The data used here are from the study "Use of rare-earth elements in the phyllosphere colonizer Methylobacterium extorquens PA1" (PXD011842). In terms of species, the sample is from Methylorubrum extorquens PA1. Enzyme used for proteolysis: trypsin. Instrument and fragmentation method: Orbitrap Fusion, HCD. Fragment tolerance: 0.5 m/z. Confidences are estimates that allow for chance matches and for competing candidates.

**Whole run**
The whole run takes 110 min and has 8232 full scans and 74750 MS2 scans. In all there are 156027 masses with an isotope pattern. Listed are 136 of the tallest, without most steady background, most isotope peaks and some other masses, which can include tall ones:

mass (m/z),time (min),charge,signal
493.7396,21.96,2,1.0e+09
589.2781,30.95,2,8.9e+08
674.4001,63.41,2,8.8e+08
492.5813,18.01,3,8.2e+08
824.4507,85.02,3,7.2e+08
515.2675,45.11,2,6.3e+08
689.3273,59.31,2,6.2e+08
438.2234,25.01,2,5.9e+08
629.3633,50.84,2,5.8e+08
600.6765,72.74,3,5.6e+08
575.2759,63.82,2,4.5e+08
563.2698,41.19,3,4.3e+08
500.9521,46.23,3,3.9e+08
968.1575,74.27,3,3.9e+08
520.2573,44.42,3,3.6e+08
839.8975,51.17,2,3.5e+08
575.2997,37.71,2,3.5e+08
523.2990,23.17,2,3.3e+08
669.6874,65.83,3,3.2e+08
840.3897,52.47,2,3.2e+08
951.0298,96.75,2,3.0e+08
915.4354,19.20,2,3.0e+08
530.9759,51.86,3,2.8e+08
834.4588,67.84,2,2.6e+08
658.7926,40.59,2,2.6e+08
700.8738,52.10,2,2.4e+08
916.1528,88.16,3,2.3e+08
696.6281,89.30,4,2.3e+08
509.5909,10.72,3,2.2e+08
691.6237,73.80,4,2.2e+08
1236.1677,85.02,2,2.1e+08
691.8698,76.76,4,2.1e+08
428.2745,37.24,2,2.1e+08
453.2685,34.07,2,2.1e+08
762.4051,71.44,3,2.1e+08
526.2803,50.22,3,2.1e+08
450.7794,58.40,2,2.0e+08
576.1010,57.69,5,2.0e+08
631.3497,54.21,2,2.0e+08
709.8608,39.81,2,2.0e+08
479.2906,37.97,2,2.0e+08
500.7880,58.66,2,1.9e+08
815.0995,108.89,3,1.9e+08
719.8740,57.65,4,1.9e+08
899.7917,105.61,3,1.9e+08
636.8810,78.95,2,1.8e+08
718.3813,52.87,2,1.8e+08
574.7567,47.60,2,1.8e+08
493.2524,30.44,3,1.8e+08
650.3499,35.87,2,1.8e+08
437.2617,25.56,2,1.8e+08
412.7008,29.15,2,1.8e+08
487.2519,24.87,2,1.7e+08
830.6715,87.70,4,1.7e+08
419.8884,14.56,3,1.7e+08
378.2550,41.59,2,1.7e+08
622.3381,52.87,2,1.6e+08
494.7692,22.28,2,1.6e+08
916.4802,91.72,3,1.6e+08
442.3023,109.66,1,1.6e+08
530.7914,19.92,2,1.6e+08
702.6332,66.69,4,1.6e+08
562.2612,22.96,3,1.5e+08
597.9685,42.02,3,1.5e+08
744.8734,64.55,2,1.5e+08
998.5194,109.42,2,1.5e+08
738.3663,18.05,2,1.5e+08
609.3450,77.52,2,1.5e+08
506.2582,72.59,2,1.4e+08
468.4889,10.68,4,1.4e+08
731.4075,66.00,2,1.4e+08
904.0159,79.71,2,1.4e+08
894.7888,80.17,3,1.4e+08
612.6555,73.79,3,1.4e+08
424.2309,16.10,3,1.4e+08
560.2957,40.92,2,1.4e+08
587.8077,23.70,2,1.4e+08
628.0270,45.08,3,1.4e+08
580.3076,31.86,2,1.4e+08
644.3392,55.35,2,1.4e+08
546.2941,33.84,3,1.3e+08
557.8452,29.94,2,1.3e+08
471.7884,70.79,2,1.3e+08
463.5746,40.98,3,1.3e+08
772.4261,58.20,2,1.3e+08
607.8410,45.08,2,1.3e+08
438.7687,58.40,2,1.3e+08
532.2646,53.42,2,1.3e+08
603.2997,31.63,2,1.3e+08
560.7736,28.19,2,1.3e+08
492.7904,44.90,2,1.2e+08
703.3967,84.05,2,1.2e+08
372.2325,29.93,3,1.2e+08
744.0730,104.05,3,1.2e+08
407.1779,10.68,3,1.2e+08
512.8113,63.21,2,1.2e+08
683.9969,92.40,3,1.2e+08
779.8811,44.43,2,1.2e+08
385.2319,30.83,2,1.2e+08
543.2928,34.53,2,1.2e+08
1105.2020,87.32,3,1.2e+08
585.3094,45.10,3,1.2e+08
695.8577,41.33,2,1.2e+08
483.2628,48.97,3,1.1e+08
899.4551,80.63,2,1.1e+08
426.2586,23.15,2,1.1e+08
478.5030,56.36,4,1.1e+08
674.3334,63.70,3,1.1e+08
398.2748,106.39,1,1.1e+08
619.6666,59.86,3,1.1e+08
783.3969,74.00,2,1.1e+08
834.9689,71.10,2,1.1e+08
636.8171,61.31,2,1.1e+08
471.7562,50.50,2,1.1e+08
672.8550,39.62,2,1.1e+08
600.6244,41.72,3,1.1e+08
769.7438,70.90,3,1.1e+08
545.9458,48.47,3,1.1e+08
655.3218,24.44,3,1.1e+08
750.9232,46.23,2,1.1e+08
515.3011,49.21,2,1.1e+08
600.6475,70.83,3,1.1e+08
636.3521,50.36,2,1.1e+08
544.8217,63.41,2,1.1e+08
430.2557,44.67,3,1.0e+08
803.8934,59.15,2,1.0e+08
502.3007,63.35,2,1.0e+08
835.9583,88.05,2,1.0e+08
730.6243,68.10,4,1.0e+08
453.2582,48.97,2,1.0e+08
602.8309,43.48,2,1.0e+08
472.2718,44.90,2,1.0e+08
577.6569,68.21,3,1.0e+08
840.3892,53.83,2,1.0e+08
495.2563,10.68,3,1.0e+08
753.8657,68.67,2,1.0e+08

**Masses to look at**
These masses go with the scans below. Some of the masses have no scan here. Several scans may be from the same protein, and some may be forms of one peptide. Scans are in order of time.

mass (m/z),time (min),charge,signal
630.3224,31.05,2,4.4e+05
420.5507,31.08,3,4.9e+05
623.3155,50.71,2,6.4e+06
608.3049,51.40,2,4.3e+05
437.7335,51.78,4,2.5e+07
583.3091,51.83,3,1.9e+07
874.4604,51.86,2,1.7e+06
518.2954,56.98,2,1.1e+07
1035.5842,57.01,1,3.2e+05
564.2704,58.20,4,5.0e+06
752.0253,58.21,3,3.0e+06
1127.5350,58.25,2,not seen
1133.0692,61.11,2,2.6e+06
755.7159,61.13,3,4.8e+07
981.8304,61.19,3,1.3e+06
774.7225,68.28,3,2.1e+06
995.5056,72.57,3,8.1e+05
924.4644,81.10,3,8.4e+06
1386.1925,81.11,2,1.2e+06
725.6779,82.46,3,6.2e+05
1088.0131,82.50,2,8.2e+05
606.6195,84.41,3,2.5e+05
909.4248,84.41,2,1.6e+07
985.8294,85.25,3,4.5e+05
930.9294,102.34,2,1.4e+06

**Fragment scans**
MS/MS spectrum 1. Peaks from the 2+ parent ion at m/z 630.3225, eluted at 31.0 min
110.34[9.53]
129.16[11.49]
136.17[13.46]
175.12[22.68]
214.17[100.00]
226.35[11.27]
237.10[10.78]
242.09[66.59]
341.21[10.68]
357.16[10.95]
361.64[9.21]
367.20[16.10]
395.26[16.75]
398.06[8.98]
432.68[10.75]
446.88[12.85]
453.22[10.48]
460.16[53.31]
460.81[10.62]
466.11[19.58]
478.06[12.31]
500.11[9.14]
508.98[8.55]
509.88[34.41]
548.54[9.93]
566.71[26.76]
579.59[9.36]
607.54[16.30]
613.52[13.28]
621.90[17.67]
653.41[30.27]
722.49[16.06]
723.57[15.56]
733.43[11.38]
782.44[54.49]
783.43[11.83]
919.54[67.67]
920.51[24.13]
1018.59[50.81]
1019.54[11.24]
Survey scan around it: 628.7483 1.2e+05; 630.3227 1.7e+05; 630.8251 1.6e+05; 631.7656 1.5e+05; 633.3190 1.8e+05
Identified fragments: 175.12 y1 +R, 453.22 y3 +YD, 653.41 y5 +SI, 782.44 y6 +E, 919.54 y7 +H, 1018.59 y8 +V, 509.88 y8^2, 129.16 b1 +[Carbamidomethyl]-A, 242.09 b2 +L, 341.21 b3 +V, 607.54 b5 +HE, 214.17 a2, 460.16 y7^2 or b4-H2O, 566.71 y9^2 or y4, 110.34 imm H, 136.17 imm Y, 783.43 y6 iso1, 920.51 y7 iso1, 1019.54 y8 iso1
Candidate peptides:
  [Carbamidomethyl]-ALVHESIYDR (85%)
  something unlisted (15%)
Source protein: Aldehyde dehydrogenase (aldA, A0A1S1P1Q5, Methylorubrum extorquens)

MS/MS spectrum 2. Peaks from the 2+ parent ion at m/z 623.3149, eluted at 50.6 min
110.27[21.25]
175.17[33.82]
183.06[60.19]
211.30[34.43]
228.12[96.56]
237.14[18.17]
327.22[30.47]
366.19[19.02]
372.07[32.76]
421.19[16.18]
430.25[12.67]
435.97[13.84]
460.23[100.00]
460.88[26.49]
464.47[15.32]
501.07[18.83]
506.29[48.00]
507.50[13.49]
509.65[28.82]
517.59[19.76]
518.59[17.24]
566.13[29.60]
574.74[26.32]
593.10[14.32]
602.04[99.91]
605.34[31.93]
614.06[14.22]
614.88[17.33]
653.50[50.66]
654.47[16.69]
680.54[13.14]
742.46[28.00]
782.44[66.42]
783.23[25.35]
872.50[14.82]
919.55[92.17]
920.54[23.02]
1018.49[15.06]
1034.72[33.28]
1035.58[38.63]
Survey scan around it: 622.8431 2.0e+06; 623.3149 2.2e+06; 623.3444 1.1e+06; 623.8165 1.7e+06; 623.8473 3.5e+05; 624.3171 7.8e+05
Against scan 1, this peptide measures about 14.02 Da lighter. The peaks in common include scan 1's y1, y5, y6, y7, y8 and y8^2. Shifted by that mass: scan 1's b2 to 228.12, b3 to 327.22.
Identified fragments: 175.17 y1 +R, 653.50 y5, 782.44 y6 +E, 919.55 y7 +H, 460.23 y7^2, 1018.49 y8 +V, 509.65 y8^2, 228.12 b2 +[Carbamyl]-AL, 327.22 b3 +V, 464.47 b4 +H, 680.54 b6 +ES, 566.13 y4 or y9^2, 110.27 imm H, 654.47 y5 iso1, 920.54 y7 iso1
Candidate peptides:
  [Carbamyl]-ALVHESIYDR (85%)
  something unlisted (15%)
Source protein: Aldehyde dehydrogenase (aldA, A0A1S1P1Q5, Methylorubrum extorquens)

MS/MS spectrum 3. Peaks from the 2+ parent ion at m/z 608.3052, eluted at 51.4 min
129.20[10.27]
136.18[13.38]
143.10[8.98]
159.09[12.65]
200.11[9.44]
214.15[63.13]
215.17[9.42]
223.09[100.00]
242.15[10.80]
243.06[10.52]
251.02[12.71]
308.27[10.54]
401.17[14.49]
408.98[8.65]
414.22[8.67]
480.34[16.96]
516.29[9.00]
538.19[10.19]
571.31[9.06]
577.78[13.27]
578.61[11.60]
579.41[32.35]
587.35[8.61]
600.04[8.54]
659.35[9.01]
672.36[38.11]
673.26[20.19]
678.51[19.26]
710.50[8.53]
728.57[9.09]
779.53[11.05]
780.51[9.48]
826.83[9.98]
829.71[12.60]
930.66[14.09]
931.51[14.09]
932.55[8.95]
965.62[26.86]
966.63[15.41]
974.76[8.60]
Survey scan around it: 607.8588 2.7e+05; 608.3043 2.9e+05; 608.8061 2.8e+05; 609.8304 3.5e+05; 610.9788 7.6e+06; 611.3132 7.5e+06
Identified fragments: 480.34 y4, 579.41 y5 +V, 678.51 y6 +V, 779.53 y7 +T, 965.62 y9 +GE, 308.27 b3 +SYG, 538.19 b5 +ET, 214.15 y2-H2O, 223.09 a2, 136.18 imm Y, 966.63 y9 iso1
Candidate peptides:
  SYGETVVTFGR (99%)
Source protein: 16S rRNA (Guanine(966)-N(2))-methyltransferase RsmD (rsmD, A0AAX3WCL0, Methylorubrum extorquens)

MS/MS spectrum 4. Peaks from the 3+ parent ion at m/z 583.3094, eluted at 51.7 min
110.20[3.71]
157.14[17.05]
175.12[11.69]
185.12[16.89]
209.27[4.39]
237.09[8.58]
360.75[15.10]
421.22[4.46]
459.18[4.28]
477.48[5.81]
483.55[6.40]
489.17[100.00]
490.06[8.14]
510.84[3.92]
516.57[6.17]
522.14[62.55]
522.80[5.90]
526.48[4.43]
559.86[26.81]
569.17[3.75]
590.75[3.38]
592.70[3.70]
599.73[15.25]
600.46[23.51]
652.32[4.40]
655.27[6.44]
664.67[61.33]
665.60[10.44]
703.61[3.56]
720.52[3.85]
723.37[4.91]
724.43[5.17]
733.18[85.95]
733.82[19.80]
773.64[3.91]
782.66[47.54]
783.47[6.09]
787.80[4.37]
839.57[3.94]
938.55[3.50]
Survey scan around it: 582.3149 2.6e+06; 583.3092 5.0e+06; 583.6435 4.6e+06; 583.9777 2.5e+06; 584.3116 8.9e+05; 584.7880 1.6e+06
Identified fragments: 175.12 y1 +R, 209.27 y3^2 +IE, 720.52 y5 +RF, 360.75 y5^2, 599.73 y9^2, 664.67 y10^2 +E, 733.18 y11^2 +H, 489.17 y11^3, 782.66 y12^2 +V, 522.14 y12^3, 559.86 y13^3 +L, 185.12 b2 +AL, 421.22 b4 +VH, 157.14 a2 or y1-H2O, 110.20 imm H
Candidate peptides:
  ALVHESIYDRFIER (99%)
Source protein: Aldehyde dehydrogenase (aldA, A0A1S1P1Q5, Methylorubrum extorquens)

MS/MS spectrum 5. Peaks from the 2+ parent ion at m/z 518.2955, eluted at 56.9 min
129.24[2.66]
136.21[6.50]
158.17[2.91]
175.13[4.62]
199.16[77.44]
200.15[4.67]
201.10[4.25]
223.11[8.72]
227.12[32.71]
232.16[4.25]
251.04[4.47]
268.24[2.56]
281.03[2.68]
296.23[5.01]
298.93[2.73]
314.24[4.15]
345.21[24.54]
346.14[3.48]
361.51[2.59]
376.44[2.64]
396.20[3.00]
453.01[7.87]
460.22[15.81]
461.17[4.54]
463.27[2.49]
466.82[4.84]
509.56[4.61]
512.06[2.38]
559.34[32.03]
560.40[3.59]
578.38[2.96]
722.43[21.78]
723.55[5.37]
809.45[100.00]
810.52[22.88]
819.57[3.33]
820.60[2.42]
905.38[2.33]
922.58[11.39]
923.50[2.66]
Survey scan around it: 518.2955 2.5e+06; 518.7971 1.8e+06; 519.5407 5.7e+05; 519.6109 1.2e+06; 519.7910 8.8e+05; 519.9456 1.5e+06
Identified fragments: 175.13 y1 +R, 232.16 y2 +G, 345.21 y3 +I, 460.22 y4 +D, 559.34 y5 +V, 722.43 y6 +Y, 809.45 y7 +S, 922.58 y8 +L, 227.12 b2 +IL, 314.24 b3 +S, 158.17 y1-NH3, 296.23 b3-H2O, 199.16 a2, 136.21 imm Y, 461.17 y4 iso1, 560.40 y5 iso1, 723.55 y6 iso1, 810.52 y7 iso1, 923.50 y8 iso1
Candidate peptides:
  ILSYVDIGR (99%)
Source protein: Aldehyde dehydrogenase (aldA, A0A1S1P1Q5, Methylorubrum extorquens)

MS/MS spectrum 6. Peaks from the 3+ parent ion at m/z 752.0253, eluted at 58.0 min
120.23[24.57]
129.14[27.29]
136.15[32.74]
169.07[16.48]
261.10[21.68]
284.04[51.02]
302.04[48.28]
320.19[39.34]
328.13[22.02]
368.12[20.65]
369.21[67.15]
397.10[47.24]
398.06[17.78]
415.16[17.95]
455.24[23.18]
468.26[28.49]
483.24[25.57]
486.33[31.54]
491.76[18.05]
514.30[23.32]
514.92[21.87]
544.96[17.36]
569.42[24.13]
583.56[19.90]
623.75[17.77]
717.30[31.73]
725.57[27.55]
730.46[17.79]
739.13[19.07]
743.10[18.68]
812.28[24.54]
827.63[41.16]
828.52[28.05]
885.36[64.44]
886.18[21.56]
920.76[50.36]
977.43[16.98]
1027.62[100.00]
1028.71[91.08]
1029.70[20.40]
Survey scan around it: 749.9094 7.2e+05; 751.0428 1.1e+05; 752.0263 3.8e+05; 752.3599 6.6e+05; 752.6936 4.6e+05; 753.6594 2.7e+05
Identified fragments: 261.10 y2 +NK, 455.24 y4 +GH, 583.56 y5 +K, 730.46 y6 +F, 1027.62 y9 +PTV, 514.30 y9^2, 725.57 y12^2 +YMQ, 827.63 y14^2 +GF, 885.36 y15^2 +D, 920.76 y16^2 +A, 977.43 y17^2 +L, 302.04 b3 +EGD, 415.16 b4 +L, 486.33 b5 +A, 129.14 y1-H2O, 569.42 y10-H2O^2, 169.07 b2-H2O, 284.04 b3-H2O, 468.26 b5-H2O, 120.23 imm F, 136.15 imm Y
Candidate peptides:
  EGDLADGFYMQPTVFKGHNK (99%)
Source protein: Aldehyde dehydrogenase (aldA, A0A1S1P1Q5, Methylorubrum extorquens)

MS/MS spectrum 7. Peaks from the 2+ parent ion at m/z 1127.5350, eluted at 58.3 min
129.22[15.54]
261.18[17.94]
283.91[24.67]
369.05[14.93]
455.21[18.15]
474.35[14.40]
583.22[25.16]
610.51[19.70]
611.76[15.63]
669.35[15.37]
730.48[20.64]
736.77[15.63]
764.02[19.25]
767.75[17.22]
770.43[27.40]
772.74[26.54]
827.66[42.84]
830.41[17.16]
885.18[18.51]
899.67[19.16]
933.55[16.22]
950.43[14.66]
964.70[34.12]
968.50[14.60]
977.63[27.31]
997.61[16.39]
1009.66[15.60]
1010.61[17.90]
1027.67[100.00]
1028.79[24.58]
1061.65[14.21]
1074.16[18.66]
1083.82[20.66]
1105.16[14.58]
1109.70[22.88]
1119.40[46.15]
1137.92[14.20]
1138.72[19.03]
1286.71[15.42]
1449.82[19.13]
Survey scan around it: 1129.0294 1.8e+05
The same neutral mass as scan 6, in a different charge state and at about the same time. Shared peaks include scan 6's y2, y4, y6, y9, y14^2 and y15^2.
Identified fragments: 261.18 y2 +NK, 455.21 y4 +GH, 730.48 y6 +FK, 1027.67 y9 +PTV, 1286.71 y11 +MQ, 1449.82 y12 +Y, 827.66 y14^2 +GF, 885.18 y15^2 +D, 968.50 b9, 997.61 b18^2, 129.22 y1-H2O, 1009.66 y9-H2O, 1010.61 y9-NH3, 1138.72 y10-NH3, 583.22 b6-H2O, 950.43 b9-H2O, 1119.40 precursor-NH3^2, 1028.79 y9 iso1
Candidate peptides:
  EGDLADGFYMQPTVFKGHNK (90%)
Source protein: Aldehyde dehydrogenase (aldA, A0A1S1P1Q5, Methylorubrum extorquens)

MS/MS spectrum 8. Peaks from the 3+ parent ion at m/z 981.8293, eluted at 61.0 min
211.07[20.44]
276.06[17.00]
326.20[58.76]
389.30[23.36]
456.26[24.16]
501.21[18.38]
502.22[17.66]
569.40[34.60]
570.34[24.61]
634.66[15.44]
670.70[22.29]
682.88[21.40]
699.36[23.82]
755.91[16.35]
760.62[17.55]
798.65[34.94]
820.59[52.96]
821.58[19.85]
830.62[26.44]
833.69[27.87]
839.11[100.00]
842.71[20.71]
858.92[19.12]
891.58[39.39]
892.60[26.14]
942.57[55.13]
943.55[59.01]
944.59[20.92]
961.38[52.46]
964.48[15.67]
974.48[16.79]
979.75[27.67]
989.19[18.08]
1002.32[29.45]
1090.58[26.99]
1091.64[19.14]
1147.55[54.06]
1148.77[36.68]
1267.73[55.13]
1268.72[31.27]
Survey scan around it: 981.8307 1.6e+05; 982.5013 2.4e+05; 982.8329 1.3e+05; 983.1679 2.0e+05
Identified fragments: 276.06 y2 +EK, 389.30 y3 +L, 820.59 y7, 891.58 y8 +A, 1090.58 y10 +AQ, 1147.55 y11 +G, 839.11 y16^2, 456.26 b4, 569.40 b5 +I, 798.65 b7 +TQ, 942.57 b9 +GS, 1267.73 b12 +PLD, 634.66 b12^2, 682.88 b13^2 +P, 842.71 b16^2 +ATM[Oxidation], 833.69 b16-H2O^2, 821.58 y7 iso1, 892.60 y8 iso1, 1091.64 y10 iso1, 1268.72 b12 iso1
Candidate peptides:
  RVEAITQGSPLDPATM[Oxidation]IGAQASSEQLEK (99%)
Source protein: Aldehyde dehydrogenase (aldA, A0A1S1P1Q5, Methylorubrum extorquens)

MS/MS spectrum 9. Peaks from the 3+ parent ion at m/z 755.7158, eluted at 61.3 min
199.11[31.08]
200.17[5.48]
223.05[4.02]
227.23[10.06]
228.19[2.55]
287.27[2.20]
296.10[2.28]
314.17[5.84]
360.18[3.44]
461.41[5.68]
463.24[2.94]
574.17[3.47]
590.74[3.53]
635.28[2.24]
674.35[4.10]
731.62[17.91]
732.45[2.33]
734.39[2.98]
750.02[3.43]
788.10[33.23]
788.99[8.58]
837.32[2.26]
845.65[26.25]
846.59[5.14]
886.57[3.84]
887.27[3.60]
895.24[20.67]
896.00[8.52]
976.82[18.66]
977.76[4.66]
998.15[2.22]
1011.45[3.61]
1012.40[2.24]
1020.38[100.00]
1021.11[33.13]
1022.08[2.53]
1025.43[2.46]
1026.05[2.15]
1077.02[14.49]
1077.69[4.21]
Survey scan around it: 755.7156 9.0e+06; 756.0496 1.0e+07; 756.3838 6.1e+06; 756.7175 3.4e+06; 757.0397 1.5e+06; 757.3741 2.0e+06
Identified fragments: 360.18 y4, 461.41 y5 +T, 574.17 y6 +L, 734.39 y7 +C[Carbamidomethyl], 731.62 y14^2, 788.10 y15^2 +I, 845.65 y16^2 +D, 895.24 y17^2 +V, 976.82 y18^2 +Y, 1020.38 y19^2 +S, 1077.02 y20^2 +L, 227.23 b2 +IL, 314.17 b3 +S, 199.11 a2
Candidate peptides:
  ILSYVDIGRQEGAEC[Carbamidomethyl]LTGGAR (99%)
Source protein: Aldehyde dehydrogenase (aldA, A0A1S1P1Q5, Methylorubrum extorquens)

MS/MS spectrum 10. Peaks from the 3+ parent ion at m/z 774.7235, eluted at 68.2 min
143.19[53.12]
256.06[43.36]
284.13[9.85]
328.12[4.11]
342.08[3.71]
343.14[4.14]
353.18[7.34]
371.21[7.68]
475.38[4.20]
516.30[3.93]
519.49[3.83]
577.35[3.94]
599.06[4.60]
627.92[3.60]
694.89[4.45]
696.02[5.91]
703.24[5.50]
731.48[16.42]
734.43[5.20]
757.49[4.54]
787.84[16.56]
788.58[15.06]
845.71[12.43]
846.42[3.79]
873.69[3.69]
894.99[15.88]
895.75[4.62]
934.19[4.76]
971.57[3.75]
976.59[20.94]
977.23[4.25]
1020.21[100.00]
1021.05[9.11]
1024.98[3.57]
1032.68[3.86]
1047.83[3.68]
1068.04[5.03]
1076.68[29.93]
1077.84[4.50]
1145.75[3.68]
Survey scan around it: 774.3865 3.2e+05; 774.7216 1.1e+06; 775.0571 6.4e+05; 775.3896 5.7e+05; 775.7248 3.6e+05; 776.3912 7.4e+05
Compared with scan 9, this peptide measures about 57.02 Da heavier. Shared peaks include that scan's y7, y14^2, y15^2, y16^2, y17^2, y18^2, y19^2 and y20^2. Shifted by that mass: scan 9's b2 to 284.13, b3 to 371.21.
Identified fragments: 734.43 y7, 731.48 y14^2, 787.84 y15^2 +I, 845.71 y16^2 +D, 894.99 y17^2 +V, 976.59 y18^2 +Y, 1020.21 y19^2 +S, 1076.68 y20^2 +L, 284.13 b2 +[Carbamidomethyl]-IL, 371.21 b3 +S, 694.89 b12^2, 342.08 y4-H2O, 846.42 y8-NH3, 353.18 b3-H2O, 516.30 b4-H2O, 143.19 a1, 256.06 a2
Candidate peptides:
  [Carbamidomethyl]-ILSYVDIGRQEGAEC[Carbamidomethyl]LTGGAR (85%)
  something unlisted (15%)
Source protein: Aldehyde dehydrogenase (aldA, A0A1S1P1Q5, Methylorubrum extorquens)

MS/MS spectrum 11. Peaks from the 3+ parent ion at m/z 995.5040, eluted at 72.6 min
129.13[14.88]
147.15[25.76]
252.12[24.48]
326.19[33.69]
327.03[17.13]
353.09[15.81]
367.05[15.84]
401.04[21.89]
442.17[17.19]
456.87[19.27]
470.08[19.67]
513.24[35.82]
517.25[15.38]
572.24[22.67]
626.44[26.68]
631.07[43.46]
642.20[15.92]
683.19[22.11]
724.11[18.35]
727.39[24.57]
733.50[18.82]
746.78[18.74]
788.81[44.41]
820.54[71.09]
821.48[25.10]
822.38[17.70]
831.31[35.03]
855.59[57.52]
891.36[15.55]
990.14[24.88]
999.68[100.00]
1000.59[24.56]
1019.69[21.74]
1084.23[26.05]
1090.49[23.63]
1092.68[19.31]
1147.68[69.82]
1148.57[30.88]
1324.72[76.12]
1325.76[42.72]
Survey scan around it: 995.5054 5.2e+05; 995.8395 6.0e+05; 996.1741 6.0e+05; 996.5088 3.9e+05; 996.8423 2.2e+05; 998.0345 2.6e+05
Relative to scan 8, the neutral mass is about 41.02 Da heavier. Shared peaks include scan 8's y7, y8, y10 and y11.
Identified fragments: 147.15 y1 +K, 517.25 y4 +QLE, 733.50 y6 +SE, 820.54 y7 +S, 891.36 y8 +A, 1019.69 y9 +Q, 1090.49 y10 +A, 1147.68 y11 +G, 631.07 y12^2 +I, 831.31 y16^2, 442.17 b3 +[Carbamidomethyl]-RVE, 513.24 b4 +A, 626.44 b5 +I, 727.39 b6 +T, 855.59 b7 +Q, 456.87 b8^2 +G, 999.68 b9 +S, 1324.72 b12 +PLD, 129.13 y1-H2O, 746.78 y14^2 or b14^2, 821.48 y7 iso1, 1000.59 b9 iso1, 1148.57 y11 iso1, 1325.76 b12 iso1
Candidate peptides:
  [Carbamidomethyl]-RVEAITQGSPLDPATMIGAQASSEQLEK (75%)
  something unlisted (25%)
Source protein: Aldehyde dehydrogenase (aldA, A0A1S1P1Q5, Methylorubrum extorquens), if the peptide is right

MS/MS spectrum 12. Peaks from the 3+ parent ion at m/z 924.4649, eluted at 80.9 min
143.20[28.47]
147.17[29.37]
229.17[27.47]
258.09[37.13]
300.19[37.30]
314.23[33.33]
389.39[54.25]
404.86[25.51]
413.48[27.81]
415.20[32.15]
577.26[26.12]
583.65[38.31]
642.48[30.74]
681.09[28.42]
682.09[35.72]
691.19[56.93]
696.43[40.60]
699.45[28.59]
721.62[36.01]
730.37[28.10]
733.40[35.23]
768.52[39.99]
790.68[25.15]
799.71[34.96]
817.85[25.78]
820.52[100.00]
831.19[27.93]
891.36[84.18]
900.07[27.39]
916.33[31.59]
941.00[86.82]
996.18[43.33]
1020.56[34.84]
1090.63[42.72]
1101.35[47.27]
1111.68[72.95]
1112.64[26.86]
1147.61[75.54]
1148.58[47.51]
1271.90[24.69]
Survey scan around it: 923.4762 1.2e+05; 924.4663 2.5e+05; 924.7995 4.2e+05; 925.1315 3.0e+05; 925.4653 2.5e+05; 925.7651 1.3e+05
Against scan 8, the neutral mass is about 172.09 Da lighter. Shared peaks include scan 8's y3, y7, y8, y10 and y11.
Identified fragments: 147.17 y1 +K, 389.39 y3 +LE, 733.40 y6 +SEQ, 820.52 y7 +S, 891.36 y8 +A, 1090.63 y10 +AQ, 1147.61 y11 +G, 696.43 y13^2 +MI, 831.19 y16^2 +PAT, 1271.90 y25^2, 229.17 b2 +VE, 300.19 b3 +A, 413.48 b4 +I, 642.48 b6 +TQ, 699.45 b7 +G, 1111.68 b11, 691.19 b14^2 +PAT, 941.00 b19^2, 768.52 b8-H2O, 682.09 b14-H2O^2, 1112.64 b11 iso1, 1148.58 y11 iso1
Candidate peptides:
  VEAITQGSPLDPATMIGAQASSEQLEK (99%)
Source protein: Aldehyde dehydrogenase (aldA, A0A1S1P1Q5, Methylorubrum extorquens)

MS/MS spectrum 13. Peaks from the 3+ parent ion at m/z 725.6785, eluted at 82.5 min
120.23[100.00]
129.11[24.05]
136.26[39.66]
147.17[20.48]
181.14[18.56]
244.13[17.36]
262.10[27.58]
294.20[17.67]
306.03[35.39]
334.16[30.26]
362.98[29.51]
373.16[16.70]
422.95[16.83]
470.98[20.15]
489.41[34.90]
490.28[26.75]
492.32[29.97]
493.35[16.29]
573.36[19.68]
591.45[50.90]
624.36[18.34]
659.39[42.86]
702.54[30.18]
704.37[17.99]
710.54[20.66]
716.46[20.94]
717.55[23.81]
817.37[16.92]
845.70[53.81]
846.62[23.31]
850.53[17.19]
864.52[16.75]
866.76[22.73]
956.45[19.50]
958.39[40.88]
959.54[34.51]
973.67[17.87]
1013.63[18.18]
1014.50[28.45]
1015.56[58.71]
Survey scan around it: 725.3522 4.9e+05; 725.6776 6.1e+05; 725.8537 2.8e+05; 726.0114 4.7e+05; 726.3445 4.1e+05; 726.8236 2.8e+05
Identified fragments: 147.17 y1 +K, 294.20 y2 +F, 591.45 y5 +PTV, 850.53 y7 +MQ, 1013.63 y8 +Y, 702.54 y12^2, 244.13 b4^2, 659.39 b6 +GD, 958.39 b9 +LAD, 1015.56 b10 +G, 129.11 y1-H2O, 470.98 b9-H2O^2, 120.23 imm F, 136.26 imm Y
Candidate peptides:
  [Carbamyl]-GTREGDLADGFYMQPTVFK (80%)
  something unlisted (20%)
Source protein: Aldehyde dehydrogenase (aldA, A0A1S1P1Q5, Methylorubrum extorquens), if the peptide is right

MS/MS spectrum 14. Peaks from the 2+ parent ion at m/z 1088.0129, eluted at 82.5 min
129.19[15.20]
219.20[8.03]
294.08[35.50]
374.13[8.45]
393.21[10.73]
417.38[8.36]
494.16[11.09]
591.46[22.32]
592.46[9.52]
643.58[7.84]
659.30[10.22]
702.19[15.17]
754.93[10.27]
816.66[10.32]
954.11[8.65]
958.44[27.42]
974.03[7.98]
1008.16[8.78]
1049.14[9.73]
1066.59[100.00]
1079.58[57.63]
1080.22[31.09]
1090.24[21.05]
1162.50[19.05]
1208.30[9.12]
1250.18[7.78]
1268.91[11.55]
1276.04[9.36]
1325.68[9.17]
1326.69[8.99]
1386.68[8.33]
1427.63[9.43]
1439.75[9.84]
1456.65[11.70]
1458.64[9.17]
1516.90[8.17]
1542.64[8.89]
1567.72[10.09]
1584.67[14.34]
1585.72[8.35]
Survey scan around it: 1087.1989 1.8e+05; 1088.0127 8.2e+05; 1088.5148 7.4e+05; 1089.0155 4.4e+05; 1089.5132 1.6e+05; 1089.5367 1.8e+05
Identified fragments: 294.08 y2 +FK, 393.21 y3 +V, 494.16 y4 +T, 591.46 y5 +P, 1516.90 y13, 816.66 y14^2 +D, 659.30 b6, 958.44 b9 +LAD, 1162.50 b11 +GF, 1325.68 b12 +Y, 1456.65 b13 +M, 1584.67 b14 +Q, 129.19 y1-H2O, 1386.68 y12-NH3, 1567.72 b14-NH3, 592.46 y5 iso1, 1326.69 b12 iso1, 1585.72 b14 iso1
Candidate peptides:
  [Carbamyl]-GTREGDLADGFYMQPTVFK (35%)
  something unlisted (65%)
Source protein: Aldehyde dehydrogenase (aldA, A0A1S1P1Q5, Methylorubrum extorquens), if the peptide is right

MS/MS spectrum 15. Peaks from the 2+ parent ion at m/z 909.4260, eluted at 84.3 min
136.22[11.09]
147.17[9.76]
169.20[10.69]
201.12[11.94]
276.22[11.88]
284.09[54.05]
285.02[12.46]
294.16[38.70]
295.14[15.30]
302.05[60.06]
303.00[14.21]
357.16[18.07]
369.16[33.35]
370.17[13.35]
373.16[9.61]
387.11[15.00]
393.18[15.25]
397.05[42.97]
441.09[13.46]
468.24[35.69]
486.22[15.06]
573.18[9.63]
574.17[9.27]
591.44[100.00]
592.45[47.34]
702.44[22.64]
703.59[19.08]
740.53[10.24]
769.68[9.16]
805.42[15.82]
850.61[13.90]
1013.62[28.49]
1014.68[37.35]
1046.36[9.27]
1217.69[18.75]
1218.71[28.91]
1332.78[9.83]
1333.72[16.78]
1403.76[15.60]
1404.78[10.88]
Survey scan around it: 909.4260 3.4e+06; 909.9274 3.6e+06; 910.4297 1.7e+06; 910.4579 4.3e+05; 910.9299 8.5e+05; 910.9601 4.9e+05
Relative to scan 6, this peptide measures about 436.22 Da lighter. The peaks in common include scan 6's b3 and b5. Moved by the same mass: that scan's y5 to 147.17 (y1 here), y6 to 294.16 (y2 here), y9 to 591.44 (y5 here).
Identified fragments: 147.17 y1 +K, 294.16 y2 +F, 393.18 y3 +V, 591.44 y5 +PT, 850.61 y7 +MQ, 1013.62 y8 +Y, 1217.69 y10 +GF, 1332.78 y11 +D, 1403.76 y12 +A, 302.05 b3 +EGD, 486.22 b5 +LA, 805.42 b8 +DGF, 276.22 y2-H2O, 169.20 b2-H2O, 284.09 b3-H2O, 468.24 b5-H2O, 387.11 a4, 573.18 a6, 702.44 y6-NH3 or y12^2, 136.22 imm Y, 592.45 y5 iso1, 1404.78 y12 iso1
Candidate peptides:
  EGDLADGFYMQPTVFK (99%)
Source protein: Aldehyde dehydrogenase (aldA, A0A1S1P1Q5, Methylorubrum extorquens)

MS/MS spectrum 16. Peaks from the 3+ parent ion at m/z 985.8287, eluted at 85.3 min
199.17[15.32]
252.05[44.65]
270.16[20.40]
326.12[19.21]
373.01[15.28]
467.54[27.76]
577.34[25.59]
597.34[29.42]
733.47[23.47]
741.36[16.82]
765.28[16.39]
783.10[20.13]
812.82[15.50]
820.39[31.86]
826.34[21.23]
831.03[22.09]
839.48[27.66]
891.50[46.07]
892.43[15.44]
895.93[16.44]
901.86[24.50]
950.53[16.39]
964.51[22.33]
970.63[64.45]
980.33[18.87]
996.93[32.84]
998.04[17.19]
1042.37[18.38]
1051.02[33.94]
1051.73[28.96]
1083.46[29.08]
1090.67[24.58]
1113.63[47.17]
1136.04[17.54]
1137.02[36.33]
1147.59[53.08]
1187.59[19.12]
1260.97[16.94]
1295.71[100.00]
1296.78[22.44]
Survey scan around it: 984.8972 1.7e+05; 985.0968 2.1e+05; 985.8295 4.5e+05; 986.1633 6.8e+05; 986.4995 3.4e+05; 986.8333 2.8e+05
Identified fragments: 733.47 y6, 820.39 y7 +S, 891.50 y8 +A, 1090.67 y10 +AQ, 1147.59 y11 +G, 831.03 y16^2, 597.34 b5, 826.34 b7 +TQ, 970.63 b9 +GS, 1295.71 b12 +PLD, 783.10 b15^2 +PAT, 839.48 b16-H2O^2, 895.93 b17-H2O^2, 892.43 y8 iso1, 1296.78 b12 iso1
Candidate peptides:
  [Formyl]-RVEAITQGSPLDPATMIGAQASSEQLEK (25%)
  something unlisted (75%)
Source protein: Aldehyde dehydrogenase (aldA, A0A1S1P1Q5, Methylorubrum extorquens), if the peptide is right

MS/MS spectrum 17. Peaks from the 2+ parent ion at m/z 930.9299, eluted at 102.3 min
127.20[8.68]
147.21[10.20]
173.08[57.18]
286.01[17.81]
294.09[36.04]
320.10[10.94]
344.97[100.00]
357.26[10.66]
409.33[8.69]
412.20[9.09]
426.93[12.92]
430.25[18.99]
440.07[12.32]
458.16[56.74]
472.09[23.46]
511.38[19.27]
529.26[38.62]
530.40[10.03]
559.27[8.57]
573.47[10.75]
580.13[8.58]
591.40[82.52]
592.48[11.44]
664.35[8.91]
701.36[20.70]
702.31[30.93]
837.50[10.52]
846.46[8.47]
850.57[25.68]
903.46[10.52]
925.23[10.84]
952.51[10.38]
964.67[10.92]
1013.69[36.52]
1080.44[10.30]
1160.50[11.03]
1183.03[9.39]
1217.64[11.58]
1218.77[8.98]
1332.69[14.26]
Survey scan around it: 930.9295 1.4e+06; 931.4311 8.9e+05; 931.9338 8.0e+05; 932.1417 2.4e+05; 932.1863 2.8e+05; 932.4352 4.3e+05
Against scan 15, the neutral mass is about 43.01 Da heavier. Recurring here: scan 15's y1, y2, y5, y7, y8, y10 and y11. Moved by the same mass: scan 15's b3 to 344.97, b5 to 529.26.
Identified fragments: 147.21 y1 +K, 294.09 y2 +F, 591.40 y5 +PTV, 850.57 y7 +MQ, 1013.69 y8 +Y, 1160.50 y9 +F, 1217.64 y10 +G, 1332.69 y11 +D, 702.31 y12^2 +A, 173.08 b1 +[Carbamyl]-E, 344.97 b3 +GD, 458.16 b4 +L, 529.26 b5 +A, 701.36 b7 +DG, 573.47 y5-H2O, 440.07 b4-H2O, 511.38 b5-H2O, 430.25 a4, 530.40 b5 iso1, 592.48 y5 iso1, 1218.77 y10 iso1
Candidate peptides:
  [Carbamyl]-EGDLADGFYMQPTVFK (90%)
Source protein: Aldehyde dehydrogenase (aldA, A0A1S1P1Q5, Methylorubrum extorquens)

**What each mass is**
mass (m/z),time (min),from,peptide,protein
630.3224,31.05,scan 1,[Carbamidomethyl]-ALVHESIYDR,aldA
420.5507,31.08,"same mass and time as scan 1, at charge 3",[Carbamidomethyl]-ALVHESIYDR,aldA
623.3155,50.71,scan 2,[Carbamyl]-ALVHESIYDR,aldA
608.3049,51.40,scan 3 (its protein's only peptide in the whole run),SYGETVVTFGR,rsmD (rests on one peptide)
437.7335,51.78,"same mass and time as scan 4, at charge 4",ALVHESIYDRFIER,aldA
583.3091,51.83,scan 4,ALVHESIYDRFIER,aldA
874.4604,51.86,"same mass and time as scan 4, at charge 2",ALVHESIYDRFIER,aldA
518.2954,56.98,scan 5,ILSYVDIGR,aldA
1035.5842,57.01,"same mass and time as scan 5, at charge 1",ILSYVDIGR,aldA
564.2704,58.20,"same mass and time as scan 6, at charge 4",EGDLADGFYMQPTVFKGHNK,aldA
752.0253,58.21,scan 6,EGDLADGFYMQPTVFKGHNK,aldA
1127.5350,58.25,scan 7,EGDLADGFYMQPTVFKGHNK,aldA
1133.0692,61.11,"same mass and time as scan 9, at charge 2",ILSYVDIGRQEGAEC[Carbamidomethyl]LTGGAR,aldA
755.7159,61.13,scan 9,ILSYVDIGRQEGAEC[Carbamidomethyl]LTGGAR,aldA
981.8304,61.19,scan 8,RVEAITQGSPLDPATM[Oxidation]IGAQASSEQLEK,aldA
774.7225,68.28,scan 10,[Carbamidomethyl]-ILSYVDIGRQEGAEC[Carbamidomethyl]LTGGAR,aldA
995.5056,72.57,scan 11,[Carbamidomethyl]-RVEAITQGSPLDPATMIGAQASSEQLEK (uncertain),"aldA, if the peptide is right"
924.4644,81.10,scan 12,VEAITQGSPLDPATMIGAQASSEQLEK,aldA
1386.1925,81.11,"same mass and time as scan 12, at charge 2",VEAITQGSPLDPATMIGAQASSEQLEK,aldA
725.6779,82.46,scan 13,[Carbamyl]-GTREGDLADGFYMQPTVFK (uncertain),"aldA, if the peptide is right"
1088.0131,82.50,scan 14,[Carbamyl]-GTREGDLADGFYMQPTVFK (only a guess),"aldA, if the peptide is right"
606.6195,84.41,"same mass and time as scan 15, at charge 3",EGDLADGFYMQPTVFK,aldA
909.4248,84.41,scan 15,EGDLADGFYMQPTVFK,aldA
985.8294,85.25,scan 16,[Formyl]-RVEAITQGSPLDPATMIGAQASSEQLEK (only a guess),"aldA, if the peptide is right"
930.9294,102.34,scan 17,[Carbamyl]-EGDLADGFYMQPTVFK,aldA

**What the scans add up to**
- Scans 1, 2, 4, 5, 6, 7, 8, 9, 10, 12, 15 and 17: 8 peptides of Aldehyde dehydrogenase (aldA, A0A1S1P1Q5, Methylorubrum extorquens). These scans cover residues 308-321, 325-373 and 377-396 of its 507 residues. Scans 11, 13, 14 and 16 may belong here too.